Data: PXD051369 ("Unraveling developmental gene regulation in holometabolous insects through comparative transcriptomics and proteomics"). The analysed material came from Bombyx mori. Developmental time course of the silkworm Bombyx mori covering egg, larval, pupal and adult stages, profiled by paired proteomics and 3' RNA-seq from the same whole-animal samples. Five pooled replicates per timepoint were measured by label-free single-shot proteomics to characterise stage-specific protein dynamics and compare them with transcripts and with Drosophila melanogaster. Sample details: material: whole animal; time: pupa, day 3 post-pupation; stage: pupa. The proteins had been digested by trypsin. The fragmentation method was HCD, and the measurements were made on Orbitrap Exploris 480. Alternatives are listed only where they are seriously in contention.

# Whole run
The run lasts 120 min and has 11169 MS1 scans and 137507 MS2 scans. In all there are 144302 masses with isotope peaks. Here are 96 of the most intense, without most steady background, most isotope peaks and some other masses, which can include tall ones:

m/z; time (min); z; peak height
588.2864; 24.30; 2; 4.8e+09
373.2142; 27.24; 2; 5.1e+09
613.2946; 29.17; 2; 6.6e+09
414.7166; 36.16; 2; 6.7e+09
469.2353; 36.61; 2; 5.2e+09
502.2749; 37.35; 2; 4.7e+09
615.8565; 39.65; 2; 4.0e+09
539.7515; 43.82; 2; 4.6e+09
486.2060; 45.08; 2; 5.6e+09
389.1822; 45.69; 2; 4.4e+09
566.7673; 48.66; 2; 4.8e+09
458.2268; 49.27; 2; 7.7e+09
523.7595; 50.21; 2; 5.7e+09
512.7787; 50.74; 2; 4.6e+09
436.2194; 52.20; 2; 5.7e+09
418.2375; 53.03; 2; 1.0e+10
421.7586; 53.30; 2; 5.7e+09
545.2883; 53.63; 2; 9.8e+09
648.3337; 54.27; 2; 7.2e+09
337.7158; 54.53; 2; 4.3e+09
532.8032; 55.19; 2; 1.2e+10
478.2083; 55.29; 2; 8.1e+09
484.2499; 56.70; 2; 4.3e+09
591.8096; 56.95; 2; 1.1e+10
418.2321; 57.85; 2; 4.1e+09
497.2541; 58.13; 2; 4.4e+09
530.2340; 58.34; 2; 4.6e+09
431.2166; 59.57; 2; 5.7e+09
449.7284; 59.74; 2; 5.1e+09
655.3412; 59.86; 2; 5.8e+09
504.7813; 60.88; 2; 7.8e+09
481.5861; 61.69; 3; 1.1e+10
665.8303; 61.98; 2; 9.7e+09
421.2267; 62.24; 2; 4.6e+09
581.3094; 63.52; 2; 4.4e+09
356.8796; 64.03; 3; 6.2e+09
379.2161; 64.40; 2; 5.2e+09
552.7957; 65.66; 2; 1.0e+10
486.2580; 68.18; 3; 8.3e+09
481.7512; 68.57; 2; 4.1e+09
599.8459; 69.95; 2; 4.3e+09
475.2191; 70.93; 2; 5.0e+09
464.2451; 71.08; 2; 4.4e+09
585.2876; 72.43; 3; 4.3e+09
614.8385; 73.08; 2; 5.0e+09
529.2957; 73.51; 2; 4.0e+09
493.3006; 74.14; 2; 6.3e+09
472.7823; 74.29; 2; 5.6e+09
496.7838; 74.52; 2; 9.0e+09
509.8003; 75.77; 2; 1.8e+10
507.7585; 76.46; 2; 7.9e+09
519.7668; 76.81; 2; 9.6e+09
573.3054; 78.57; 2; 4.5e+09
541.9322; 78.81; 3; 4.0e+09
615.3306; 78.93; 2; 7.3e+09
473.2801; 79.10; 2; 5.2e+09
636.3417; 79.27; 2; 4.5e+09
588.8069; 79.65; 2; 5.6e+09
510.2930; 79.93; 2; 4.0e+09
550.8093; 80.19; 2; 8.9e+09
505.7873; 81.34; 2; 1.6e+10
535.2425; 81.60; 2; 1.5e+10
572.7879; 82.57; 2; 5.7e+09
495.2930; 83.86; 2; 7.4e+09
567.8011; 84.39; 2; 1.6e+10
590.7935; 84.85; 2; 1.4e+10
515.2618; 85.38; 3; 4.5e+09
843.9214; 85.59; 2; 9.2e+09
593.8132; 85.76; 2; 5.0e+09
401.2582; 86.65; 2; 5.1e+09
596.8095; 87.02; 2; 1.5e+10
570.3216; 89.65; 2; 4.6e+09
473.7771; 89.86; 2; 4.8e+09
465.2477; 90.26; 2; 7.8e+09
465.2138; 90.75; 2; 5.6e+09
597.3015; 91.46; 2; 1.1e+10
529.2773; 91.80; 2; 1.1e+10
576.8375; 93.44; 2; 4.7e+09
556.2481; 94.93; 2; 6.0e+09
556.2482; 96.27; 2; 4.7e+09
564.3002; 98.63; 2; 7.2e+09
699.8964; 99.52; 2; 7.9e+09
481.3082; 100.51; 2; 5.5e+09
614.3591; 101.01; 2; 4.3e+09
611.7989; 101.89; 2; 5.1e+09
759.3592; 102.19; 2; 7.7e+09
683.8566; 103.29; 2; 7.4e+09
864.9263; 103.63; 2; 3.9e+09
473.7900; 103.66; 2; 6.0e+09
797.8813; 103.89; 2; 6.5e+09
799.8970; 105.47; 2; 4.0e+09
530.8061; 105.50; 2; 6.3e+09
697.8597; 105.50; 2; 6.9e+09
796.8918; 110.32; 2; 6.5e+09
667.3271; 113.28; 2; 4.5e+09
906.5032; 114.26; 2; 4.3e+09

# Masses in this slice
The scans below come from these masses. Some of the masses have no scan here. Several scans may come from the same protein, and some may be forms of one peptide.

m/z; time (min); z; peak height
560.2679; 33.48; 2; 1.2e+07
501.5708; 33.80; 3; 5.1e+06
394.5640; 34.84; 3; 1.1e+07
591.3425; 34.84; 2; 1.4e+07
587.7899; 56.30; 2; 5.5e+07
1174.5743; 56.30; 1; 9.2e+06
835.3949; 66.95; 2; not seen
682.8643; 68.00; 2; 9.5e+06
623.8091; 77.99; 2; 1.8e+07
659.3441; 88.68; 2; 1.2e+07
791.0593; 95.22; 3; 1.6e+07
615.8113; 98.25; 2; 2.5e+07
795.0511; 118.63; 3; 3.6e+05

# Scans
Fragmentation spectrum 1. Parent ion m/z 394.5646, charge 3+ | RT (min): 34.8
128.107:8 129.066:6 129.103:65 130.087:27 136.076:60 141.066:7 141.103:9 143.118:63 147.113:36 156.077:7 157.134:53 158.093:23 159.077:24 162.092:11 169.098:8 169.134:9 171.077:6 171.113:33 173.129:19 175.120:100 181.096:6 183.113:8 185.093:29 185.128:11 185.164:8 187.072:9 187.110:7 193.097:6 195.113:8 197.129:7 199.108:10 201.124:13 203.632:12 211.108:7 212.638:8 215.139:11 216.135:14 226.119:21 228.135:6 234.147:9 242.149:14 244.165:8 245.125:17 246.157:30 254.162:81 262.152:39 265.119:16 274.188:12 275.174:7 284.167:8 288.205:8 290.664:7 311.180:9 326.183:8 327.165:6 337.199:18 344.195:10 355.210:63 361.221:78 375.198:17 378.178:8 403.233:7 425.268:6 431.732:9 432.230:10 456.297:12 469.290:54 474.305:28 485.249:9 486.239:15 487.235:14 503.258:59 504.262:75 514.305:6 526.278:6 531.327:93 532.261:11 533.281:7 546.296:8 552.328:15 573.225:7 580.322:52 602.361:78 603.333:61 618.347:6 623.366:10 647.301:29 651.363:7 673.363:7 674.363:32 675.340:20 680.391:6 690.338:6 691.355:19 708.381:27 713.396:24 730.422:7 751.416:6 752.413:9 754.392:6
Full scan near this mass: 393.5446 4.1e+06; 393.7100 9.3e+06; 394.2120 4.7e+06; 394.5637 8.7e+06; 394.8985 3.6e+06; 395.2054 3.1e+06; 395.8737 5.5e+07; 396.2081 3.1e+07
Sequence: RPTPQAGLVSR 99%
From: SUN domain-containing protein (A0A8R1WJ53)
Fragment ions:
| m/z | ion |
|---|---|
| 175.120 | y1 |
| 262.152 | y2 |
| 361.221 | y3 |
| 474.305 | y4 |
| 531.327 | y5 |
| 602.361 | y6 |
| 730.422 | y7 |
| 254.162 | b2 |
| 355.210 | b3 |
| 580.322 | b5 |
| 290.664 | b5++ |
| 651.363 | b6 |
| 326.183 | b6++ |
| 708.381 | b7 |
| 158.093 | y1-NH3 |
| 245.125 | y2-NH3 |
| 344.195 | y3-NH3 |
| 456.297 | y4-H2O |
| 514.305 | y5-NH3 |
| 713.396 | y7-NH3 |
| 337.199 | b3-H2O |
| 691.355 | b7-NH3 |
| 552.328 | a5 |
| 623.366 | a6 |
| 680.391 | a7 |
| 242.149 | int. AGL |
| 327.165 | int. TPQ |

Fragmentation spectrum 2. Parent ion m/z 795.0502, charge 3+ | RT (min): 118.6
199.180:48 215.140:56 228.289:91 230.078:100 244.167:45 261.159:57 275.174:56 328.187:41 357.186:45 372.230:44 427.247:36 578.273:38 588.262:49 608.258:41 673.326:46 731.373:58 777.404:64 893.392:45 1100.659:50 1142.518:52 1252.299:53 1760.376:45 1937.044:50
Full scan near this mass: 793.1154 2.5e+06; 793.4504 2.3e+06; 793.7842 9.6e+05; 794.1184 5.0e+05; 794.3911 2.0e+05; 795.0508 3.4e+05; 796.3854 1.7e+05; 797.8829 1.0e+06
Sequence: unknown

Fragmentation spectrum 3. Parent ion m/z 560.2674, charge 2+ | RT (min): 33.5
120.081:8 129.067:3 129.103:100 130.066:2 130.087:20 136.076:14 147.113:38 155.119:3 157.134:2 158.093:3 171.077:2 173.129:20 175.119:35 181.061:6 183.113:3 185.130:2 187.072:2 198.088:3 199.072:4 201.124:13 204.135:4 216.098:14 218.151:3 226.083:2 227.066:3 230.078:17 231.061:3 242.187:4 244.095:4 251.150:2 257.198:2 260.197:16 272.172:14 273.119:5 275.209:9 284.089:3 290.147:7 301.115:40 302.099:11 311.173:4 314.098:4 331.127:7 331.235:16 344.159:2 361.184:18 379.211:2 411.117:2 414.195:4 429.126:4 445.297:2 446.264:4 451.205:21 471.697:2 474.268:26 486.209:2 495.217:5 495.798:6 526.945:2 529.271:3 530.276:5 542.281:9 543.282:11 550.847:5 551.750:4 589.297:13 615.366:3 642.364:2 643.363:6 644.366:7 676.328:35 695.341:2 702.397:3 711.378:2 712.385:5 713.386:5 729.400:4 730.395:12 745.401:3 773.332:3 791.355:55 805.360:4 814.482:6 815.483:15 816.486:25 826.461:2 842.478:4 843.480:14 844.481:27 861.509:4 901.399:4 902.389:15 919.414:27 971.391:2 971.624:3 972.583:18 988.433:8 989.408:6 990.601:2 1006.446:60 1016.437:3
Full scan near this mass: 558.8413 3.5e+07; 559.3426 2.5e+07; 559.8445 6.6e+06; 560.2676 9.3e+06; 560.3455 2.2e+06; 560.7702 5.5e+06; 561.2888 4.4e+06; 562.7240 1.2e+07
Sequence: ISQDSN[Deamidated]LADR 99%
From: SUN domain-containing protein (A0A8R1WJ53)
Fragment ions:
| m/z | ion |
|---|---|
| 175.119 | y1 |
| 290.147 | y2 |
| 361.184 | y3 |
| 474.268 | y4 |
| 589.297 | y5 |
| 676.328 | y6 |
| 791.355 | y7 |
| 919.414 | y8 |
| 1006.446 | y9 |
| 201.124 | b2 |
| 158.093 | y1-NH3 |
| 273.119 | y2-NH3 |
| 344.159 | y3-NH3 |
| 901.399 | y8-H2O |
| 902.389 | y8-NH3 |
| 451.205 | y8-H2O++ |
| 988.433 | y9-H2O |
| 495.217 | y9-NH3++ |
| 183.113 | b2-H2O |
| 311.173 | b3-H2O |
| 173.129 | a2 |
| 551.750 | precursor-NH3++ |
| 331.127 | int. SQD |

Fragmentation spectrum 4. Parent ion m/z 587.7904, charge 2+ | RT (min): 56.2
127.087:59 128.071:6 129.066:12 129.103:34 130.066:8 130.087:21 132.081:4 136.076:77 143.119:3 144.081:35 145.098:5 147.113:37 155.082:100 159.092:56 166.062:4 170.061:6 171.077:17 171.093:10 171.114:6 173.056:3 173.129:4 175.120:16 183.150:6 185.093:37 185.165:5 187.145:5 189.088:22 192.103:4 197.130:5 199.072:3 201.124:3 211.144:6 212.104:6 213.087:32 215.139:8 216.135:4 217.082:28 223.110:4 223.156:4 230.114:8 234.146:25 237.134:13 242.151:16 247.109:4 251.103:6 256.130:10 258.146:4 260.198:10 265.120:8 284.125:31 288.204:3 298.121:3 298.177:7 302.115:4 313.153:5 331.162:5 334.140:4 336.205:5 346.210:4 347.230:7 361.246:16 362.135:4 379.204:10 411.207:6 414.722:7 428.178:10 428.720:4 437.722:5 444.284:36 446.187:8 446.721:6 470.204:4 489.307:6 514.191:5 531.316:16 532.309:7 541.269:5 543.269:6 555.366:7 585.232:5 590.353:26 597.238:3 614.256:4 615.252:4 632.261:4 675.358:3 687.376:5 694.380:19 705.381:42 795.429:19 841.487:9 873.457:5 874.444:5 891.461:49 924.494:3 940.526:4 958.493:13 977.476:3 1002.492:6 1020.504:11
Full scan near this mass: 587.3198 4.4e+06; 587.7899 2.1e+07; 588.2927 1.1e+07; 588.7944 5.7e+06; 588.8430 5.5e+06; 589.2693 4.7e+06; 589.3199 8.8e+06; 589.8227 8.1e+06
Sequence: TDYTYSPLSK 90%
From: SUN domain-containing protein (A0A8R1WJ53)
Fragment ions:
| m/z | ion |
|---|---|
| 147.113 | y1 |
| 234.146 | y2 |
| 347.230 | y3 |
| 444.284 | y4 |
| 531.316 | y5 |
| 694.380 | y6 |
| 795.429 | y7 |
| 958.493 | y8 |
| 217.082 | b2 |
| 129.103 | y1-H2O |
| 130.087 | y1-NH3 |
| 216.135 | y2-H2O |
| 199.072 | b2-H2O |
| 362.135 | b3-H2O |
| 189.088 | a2 |
| 298.177 | int. SPL |
| 136.076 | imm Y |

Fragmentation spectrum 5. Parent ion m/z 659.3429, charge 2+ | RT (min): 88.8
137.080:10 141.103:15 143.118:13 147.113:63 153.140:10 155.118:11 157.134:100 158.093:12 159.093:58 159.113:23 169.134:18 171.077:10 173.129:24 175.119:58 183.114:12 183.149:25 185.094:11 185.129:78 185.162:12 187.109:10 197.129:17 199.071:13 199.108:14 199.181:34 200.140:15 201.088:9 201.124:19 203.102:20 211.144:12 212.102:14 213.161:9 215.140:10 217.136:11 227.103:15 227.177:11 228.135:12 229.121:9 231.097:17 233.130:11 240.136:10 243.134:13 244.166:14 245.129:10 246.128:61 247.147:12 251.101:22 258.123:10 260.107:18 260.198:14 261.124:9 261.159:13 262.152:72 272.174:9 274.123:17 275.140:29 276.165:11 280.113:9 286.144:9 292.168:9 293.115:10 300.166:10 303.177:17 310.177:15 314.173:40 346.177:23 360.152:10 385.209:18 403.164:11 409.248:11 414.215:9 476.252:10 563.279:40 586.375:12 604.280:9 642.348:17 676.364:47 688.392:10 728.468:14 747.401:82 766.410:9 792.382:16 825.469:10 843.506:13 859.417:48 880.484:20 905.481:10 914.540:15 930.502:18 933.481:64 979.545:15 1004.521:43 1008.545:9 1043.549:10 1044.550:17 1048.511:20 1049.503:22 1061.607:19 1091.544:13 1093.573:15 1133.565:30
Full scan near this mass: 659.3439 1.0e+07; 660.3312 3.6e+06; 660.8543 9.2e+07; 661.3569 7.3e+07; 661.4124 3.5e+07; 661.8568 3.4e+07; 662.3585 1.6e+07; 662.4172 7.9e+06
Sequence: ALEAWALSVDSR 99%
From: SUN domain-containing protein (A0A8R1WJ53)
Fragment ions:
| m/z | ion |
|---|---|
| 175.119 | y1 |
| 262.152 | y2 |
| 476.252 | y4 |
| 563.279 | y5 |
| 676.364 | y6 |
| 747.401 | y7 |
| 933.481 | y8 |
| 1004.521 | y9 |
| 1133.565 | y10 |
| 185.129 | b2 |
| 314.173 | b3 |
| 385.209 | b4 |
| 158.093 | y1-NH3 |
| 360.152 | y3-NH3 |
| 157.134 | a2 |
| 159.093 | imm W |

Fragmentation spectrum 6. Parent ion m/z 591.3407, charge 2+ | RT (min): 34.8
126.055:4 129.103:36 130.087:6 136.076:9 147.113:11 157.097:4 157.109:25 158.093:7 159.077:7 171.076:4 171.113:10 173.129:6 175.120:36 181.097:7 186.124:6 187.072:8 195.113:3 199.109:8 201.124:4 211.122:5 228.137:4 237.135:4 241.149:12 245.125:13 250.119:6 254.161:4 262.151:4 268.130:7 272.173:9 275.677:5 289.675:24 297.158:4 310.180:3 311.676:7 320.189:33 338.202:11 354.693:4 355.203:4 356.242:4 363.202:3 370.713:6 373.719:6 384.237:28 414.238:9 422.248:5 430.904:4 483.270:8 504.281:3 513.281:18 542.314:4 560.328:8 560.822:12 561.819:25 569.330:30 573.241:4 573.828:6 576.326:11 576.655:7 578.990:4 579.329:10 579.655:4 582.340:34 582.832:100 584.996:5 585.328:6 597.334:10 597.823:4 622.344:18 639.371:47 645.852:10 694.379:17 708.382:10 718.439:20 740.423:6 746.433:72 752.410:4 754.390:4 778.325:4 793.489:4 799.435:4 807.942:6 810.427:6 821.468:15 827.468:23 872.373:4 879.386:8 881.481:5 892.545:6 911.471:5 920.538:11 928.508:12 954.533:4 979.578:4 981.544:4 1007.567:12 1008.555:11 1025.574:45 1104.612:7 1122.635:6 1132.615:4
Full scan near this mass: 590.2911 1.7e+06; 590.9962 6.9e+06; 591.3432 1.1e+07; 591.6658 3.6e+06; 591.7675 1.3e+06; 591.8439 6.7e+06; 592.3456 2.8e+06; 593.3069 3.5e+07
The same neutral mass as scan 1, at another charge and at about the same time. Shared peaks include scan 1's b2, b3, b7, y1 and y2.
Sequence: RPTPQAGLVSR 99%
From: SUN domain-containing protein (A0A8R1WJ53)
Fragment ions:
| m/z | ion |
|---|---|
| 175.120 | y1 |
| 262.151 | y2 |
| 827.468 | y8 |
| 414.238 | y8++ |
| 928.508 | y9 |
| 1025.574 | y10 |
| 513.281 | y10++ |
| 254.161 | b2 |
| 355.203 | b3 |
| 708.382 | b7 |
| 354.693 | b7++ |
| 821.468 | b8 |
| 920.538 | b9 |
| 1007.567 | b10 |
| 504.281 | b10++ |
| 157.109 | y1-H2O |
| 158.093 | y1-NH3 |
| 245.125 | y2-NH3 |
| 585.328 | y6-NH3 |
| 1008.555 | y10-NH3 |
| 237.135 | b2-NH3 |
| 582.340 | precursor-H2O++ |
| 582.832 | precursor-NH3++ |
| 297.158 | int. PQA |
Further peaks fit a co-eluting peptide: GVARPPPAPTSTPGGRPR, 3+, precursor 591.00. Ions: b2 157.097, y2 272.173, b4 384.237, y5 542.314, y6 639.371, b8 746.433, b12 1132.615

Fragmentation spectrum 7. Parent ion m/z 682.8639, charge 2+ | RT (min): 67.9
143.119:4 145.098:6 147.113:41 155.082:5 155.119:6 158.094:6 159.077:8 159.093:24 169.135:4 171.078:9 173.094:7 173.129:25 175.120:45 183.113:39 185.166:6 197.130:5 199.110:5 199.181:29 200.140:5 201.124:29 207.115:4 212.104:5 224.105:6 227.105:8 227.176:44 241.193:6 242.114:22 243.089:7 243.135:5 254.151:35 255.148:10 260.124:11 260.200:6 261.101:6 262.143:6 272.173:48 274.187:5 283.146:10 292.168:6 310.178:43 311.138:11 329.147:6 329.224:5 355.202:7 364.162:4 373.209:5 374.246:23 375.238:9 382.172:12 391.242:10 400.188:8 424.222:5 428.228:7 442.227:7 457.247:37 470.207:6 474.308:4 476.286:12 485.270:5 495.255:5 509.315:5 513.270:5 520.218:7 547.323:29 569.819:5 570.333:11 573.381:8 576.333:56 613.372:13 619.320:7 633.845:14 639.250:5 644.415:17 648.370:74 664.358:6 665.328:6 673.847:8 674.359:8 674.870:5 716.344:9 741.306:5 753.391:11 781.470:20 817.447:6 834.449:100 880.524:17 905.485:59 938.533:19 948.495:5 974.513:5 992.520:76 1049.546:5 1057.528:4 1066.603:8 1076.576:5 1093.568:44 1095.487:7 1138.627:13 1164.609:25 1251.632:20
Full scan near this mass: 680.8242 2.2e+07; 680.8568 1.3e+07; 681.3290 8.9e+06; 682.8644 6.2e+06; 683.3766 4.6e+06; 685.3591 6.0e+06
Sequence: LSATSAWTATTVR 99%
From: SUN domain-containing protein (A0A8R1WJ53)
Fragment ions:
| m/z | ion |
|---|---|
| 175.120 | y1 |
| 274.187 | y2 |
| 375.238 | y3 |
| 476.286 | y4 |
| 547.323 | y5 |
| 648.370 | y6 |
| 834.449 | y7 |
| 905.485 | y8 |
| 992.520 | y9 |
| 1093.568 | y10 |
| 1164.609 | y11 |
| 1251.632 | y12 |
| 201.124 | b2 |
| 373.209 | b4 |
| 158.094 | y1-NH3 |
| 974.513 | y9-H2O |
| 183.113 | b2-H2O |
| 254.151 | b3-H2O |
| 355.202 | b4-H2O |
| 442.227 | b5-H2O |
| 513.270 | b6-H2O |
| 173.129 | a2 |
| 145.098 | int. AT-CO |
| 155.082 | int. AT-H2O |
| 159.077 | int. SA |
| 173.094 | int. AT |
| 242.114 | int. SAT-H2O |
| 260.124 | int. SAT |
| 159.093 | imm W |

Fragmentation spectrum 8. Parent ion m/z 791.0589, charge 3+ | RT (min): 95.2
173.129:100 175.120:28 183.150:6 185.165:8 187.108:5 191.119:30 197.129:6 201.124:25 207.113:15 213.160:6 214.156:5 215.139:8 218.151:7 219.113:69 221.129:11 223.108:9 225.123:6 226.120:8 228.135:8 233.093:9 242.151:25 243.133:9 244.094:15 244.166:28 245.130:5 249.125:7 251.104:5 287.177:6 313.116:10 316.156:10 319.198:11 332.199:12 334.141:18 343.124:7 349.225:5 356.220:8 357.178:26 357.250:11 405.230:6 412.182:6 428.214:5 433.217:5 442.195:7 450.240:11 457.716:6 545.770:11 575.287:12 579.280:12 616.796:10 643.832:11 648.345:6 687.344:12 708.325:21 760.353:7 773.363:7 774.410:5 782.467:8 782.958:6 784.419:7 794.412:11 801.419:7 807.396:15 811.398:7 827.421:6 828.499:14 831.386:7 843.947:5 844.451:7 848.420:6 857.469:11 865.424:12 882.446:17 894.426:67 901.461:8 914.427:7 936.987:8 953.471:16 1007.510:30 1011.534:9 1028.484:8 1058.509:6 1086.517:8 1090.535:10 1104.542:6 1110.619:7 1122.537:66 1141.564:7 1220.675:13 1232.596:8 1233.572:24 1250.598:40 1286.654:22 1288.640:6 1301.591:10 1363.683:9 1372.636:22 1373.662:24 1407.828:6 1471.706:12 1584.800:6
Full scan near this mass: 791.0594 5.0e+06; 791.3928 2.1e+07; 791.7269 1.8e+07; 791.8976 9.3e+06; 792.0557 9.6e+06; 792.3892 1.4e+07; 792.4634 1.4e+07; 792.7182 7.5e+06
Sequence: YSTFADVTLSPVHAAYSASLDR 99%
From: SUN domain-containing protein (A0A8R1WJ53)
Fragment ions:
| m/z | ion |
|---|---|
| 175.120 | y1 |
| 811.398 | y7 |
| 953.471 | y9 |
| 1090.535 | y10 |
| 545.770 | y10++ |
| 1286.654 | y12 |
| 643.832 | y12++ |
| 687.344 | y13++ |
| 794.412 | y15++ |
| 843.947 | y16++ |
| 901.461 | y17++ |
| 936.987 | y18++ |
| 251.104 | b2 |
| 316.156 | y6-NH3++ |
| 233.093 | b2-H2O |
| 334.141 | b3-H2O |
| 223.108 | a2 |
| 844.451 | y16++ M+1 |

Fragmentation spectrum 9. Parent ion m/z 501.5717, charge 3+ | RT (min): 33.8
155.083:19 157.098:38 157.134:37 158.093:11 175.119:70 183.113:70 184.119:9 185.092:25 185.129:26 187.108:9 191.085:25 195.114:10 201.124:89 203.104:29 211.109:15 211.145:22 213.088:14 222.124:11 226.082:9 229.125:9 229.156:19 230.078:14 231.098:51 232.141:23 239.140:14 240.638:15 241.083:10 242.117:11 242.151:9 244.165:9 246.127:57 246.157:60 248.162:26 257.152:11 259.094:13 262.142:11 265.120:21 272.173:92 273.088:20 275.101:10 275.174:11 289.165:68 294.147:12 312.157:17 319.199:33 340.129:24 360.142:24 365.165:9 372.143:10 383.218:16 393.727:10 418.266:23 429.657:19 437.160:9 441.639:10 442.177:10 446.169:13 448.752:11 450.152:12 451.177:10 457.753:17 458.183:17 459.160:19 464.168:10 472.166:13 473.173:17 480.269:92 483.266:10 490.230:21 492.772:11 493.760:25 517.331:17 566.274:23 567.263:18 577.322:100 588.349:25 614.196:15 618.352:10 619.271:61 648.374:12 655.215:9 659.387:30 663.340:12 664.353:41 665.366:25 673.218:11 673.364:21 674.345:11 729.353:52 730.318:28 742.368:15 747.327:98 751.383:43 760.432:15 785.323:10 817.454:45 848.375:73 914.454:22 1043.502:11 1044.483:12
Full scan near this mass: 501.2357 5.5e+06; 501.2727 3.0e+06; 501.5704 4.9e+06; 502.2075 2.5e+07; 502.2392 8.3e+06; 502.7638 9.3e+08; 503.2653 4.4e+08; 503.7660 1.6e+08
Sequence: EVTEEYSSPPAHR picked at isotope +1 98%
From: SUN domain-containing protein (A0A8R1WJ53)
Fragment ions:
| m/z | ion |
|---|---|
| 175.119 | y1 |
| 383.218 | y3 |
| 480.269 | y4 |
| 240.638 | y4++ |
| 577.322 | y5 |
| 289.165 | y5++ |
| 664.353 | y6 |
| 751.383 | y7 |
| 914.454 | y8 |
| 1043.502 | y9 |
| 158.093 | y1-NH3 |
| 211.109 | b2-H2O |
| 312.157 | b3-H2O |
| 201.124 | a2 |
| 360.142 | int. TEE |

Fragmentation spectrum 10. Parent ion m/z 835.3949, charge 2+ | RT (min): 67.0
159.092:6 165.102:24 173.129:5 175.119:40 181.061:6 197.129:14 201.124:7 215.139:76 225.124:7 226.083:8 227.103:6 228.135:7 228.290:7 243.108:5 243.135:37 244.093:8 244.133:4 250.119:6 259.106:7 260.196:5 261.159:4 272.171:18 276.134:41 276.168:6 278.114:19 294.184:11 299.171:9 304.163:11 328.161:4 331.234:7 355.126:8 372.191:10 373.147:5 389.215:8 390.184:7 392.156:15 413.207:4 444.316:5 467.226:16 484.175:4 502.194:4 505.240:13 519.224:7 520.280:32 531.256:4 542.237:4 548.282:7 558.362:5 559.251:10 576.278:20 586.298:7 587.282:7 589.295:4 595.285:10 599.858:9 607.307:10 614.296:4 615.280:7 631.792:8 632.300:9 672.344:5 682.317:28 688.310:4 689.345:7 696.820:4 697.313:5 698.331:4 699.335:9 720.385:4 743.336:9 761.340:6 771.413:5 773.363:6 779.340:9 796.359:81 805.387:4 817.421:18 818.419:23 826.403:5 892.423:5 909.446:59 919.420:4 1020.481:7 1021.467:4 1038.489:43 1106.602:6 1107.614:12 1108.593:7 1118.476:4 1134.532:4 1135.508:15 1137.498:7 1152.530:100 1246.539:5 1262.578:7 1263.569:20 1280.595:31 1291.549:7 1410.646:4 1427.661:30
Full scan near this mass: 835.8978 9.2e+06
Sequence: EIFQNEINSQYER 99%
From: SUN domain-containing protein (A0A8R1WJ53)
Fragment ions:
| m/z | ion |
|---|---|
| 175.119 | y1 |
| 304.163 | y2 |
| 467.226 | y3 |
| 595.285 | y4 |
| 682.317 | y5 |
| 796.359 | y6 |
| 909.446 | y7 |
| 1038.489 | y8 |
| 1152.530 | y9 |
| 1280.595 | y10 |
| 1427.661 | y11 |
| 243.135 | b2 |
| 632.300 | b5 |
| 779.340 | y6-NH3 |
| 892.423 | y7-NH3 |
| 1020.481 | y8-H2O |
| 1021.467 | y8-NH3 |
| 1135.508 | y9-NH3 |
| 1262.578 | y10-H2O |
| 1263.569 | y10-NH3 |
| 631.792 | y10-H2O++ |
| 225.124 | b2-H2O |
| 372.191 | b3-H2O |
| 614.296 | b5-H2O |
| 615.280 | b5-NH3 |
| 743.336 | b6-H2O |
| 215.139 | a2 |
| 226.083 | int. NE-H2O |
| 228.135 | int. IN |
| 243.108 | int. QN |
| 244.093 | int. NE |
| 261.159 | int. IF |
| 276.134 | int. FQ |
| 519.224 | int. FQNE |

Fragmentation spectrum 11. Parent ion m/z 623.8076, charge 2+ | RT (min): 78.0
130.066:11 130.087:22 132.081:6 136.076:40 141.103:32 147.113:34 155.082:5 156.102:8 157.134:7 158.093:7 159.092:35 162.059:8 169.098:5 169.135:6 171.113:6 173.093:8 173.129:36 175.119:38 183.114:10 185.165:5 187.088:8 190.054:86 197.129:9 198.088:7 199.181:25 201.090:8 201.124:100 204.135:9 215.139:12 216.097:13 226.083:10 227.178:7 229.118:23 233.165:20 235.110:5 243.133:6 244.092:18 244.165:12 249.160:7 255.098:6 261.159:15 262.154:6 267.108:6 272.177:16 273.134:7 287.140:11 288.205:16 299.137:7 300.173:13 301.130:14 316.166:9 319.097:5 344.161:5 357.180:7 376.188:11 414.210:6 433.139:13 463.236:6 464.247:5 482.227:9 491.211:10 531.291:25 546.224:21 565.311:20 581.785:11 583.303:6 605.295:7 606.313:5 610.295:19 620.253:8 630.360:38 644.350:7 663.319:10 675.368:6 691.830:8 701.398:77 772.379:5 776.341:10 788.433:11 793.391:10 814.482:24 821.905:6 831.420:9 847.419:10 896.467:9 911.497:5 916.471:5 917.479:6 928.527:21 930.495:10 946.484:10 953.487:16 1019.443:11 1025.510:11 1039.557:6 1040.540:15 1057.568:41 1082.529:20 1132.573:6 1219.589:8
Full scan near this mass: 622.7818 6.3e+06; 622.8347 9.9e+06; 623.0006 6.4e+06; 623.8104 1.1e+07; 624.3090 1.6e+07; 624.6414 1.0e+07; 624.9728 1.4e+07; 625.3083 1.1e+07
Sequence: [Acetyl]-M[Oxidation]ENLAVNELR 99%
From: SUN domain-containing protein (A0A8R1WJ53)
Fragment ions:
| m/z | ion |
|---|---|
| 175.119 | y1 |
| 288.205 | y2 |
| 531.291 | y4 |
| 630.360 | y5 |
| 701.398 | y6 |
| 814.482 | y7 |
| 928.527 | y8 |
| 1057.568 | y9 |
| 190.054 | b1 |
| 319.097 | b2 |
| 433.139 | b3 |
| 546.224 | b4 |
| 158.093 | y1-NH3 |
| 911.497 | y8-NH3 |
| 1039.557 | y9-H2O |
| 1040.540 | y9-NH3 |
| 255.098 | b2-CH4SO |
| 482.227 | b4-CH4SO |
| 162.059 | a1 |
| 357.180 | int. ENL |

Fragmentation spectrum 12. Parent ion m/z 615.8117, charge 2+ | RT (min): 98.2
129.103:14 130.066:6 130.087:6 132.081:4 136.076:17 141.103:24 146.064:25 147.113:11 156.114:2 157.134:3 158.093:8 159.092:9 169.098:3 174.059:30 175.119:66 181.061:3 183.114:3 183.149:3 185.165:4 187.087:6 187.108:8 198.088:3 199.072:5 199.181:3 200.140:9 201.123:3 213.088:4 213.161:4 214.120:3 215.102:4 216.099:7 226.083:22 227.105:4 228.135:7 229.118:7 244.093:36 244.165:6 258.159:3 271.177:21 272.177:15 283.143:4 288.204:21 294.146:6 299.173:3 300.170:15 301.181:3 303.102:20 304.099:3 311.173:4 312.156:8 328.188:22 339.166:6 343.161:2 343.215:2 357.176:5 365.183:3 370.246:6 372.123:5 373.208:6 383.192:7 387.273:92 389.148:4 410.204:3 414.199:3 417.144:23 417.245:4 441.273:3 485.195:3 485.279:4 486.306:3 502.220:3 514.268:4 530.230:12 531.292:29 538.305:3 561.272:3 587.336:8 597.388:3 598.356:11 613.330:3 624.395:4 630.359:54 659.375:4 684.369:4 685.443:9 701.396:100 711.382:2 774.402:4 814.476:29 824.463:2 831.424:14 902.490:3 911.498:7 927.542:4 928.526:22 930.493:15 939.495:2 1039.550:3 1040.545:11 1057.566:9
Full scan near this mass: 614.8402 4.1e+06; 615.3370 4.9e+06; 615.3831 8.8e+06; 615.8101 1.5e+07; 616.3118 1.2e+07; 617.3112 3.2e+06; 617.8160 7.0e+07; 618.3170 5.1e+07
Against scan 11, this peptide measures about 15.99 Da lighter. The peaks in common include scan 11's y1, y2, y4, y5, y6, y7, y8 and y9. Shifted by that mass: scan 11's b1 to 174.059, b2 to 303.102, b3 to 417.144, b4 to 530.230.
Sequence: [Acetyl]-MENLAVNELR 99%
From: SUN domain-containing protein (A0A8R1WJ53)
Fragment ions:
| m/z | ion |
|---|---|
| 175.119 | y1 |
| 288.204 | y2 |
| 417.245 | y3 |
| 531.292 | y4 |
| 630.359 | y5 |
| 701.396 | y6 |
| 814.476 | y7 |
| 928.526 | y8 |
| 1057.566 | y9 |
| 174.059 | b1 |
| 303.102 | b2 |
| 417.144 | b3 |
| 530.230 | b4 |
| 158.093 | y1-NH3 |
| 271.177 | y2-NH3 |
| 514.268 | y4-NH3 |
| 613.330 | y5-NH3 |
| 684.369 | y6-NH3 |
| 911.498 | y8-NH3 |
| 1039.550 | y9-H2O |
| 1040.545 | y9-NH3 |
| 146.064 | a1 |
| 389.148 | a3 |
| 200.140 | int. NL-CO |
| 214.120 | int. VN |
| 216.099 | int. EN-CO |
| 226.083 | int. EN-H2O |
| 228.135 | int. NL |
| 244.093 | int. EN |
| 299.173 | int. NLA |
| 339.166 | int. ENL-H2O |
| 343.161 | int. VNE |
| 357.176 | int. ENL |
| 414.199 | int. AVNE |

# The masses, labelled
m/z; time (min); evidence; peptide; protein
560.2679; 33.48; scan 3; ISQDSN[Deamidated]LADR; SUN domain-containing protein (A0A8R1WJ53)
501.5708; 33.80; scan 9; EVTEEYSSPPAHR picked at isotope +1; SUN domain-containing protein (A0A8R1WJ53)
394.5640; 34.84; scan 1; RPTPQAGLVSR; SUN domain-containing protein (A0A8R1WJ53)
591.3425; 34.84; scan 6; RPTPQAGLVSR; SUN domain-containing protein (A0A8R1WJ53)
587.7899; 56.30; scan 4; TDYTYSPLSK; SUN domain-containing protein (A0A8R1WJ53)
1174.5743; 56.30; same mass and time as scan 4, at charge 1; TDYTYSPLSK; SUN domain-containing protein (A0A8R1WJ53)
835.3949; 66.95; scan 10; EIFQNEINSQYER; SUN domain-containing protein (A0A8R1WJ53)
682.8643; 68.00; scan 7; LSATSAWTATTVR; SUN domain-containing protein (A0A8R1WJ53)
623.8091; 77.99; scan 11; [Acetyl]-M[Oxidation]ENLAVNELR; SUN domain-containing protein (A0A8R1WJ53)
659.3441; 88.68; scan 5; ALEAWALSVDSR; SUN domain-containing protein (A0A8R1WJ53)
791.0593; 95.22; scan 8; YSTFADVTLSPVHAAYSASLDR; SUN domain-containing protein (A0A8R1WJ53)
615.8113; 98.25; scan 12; [Acetyl]-MENLAVNELR; SUN domain-containing protein (A0A8R1WJ53)
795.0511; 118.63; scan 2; unlabelled; -

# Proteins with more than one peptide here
- Scans 1, 3, 4, 5, 6, 7, 8, 9, 10, 11 and 12: 9 peptides of SUN domain-containing protein (A0A8R1WJ53). These scans cover residues 1-10, 70-82, 115-127, 135-156, 213-222, 260-272, 338-348, 448-457 and 460-471 of its 812 residues.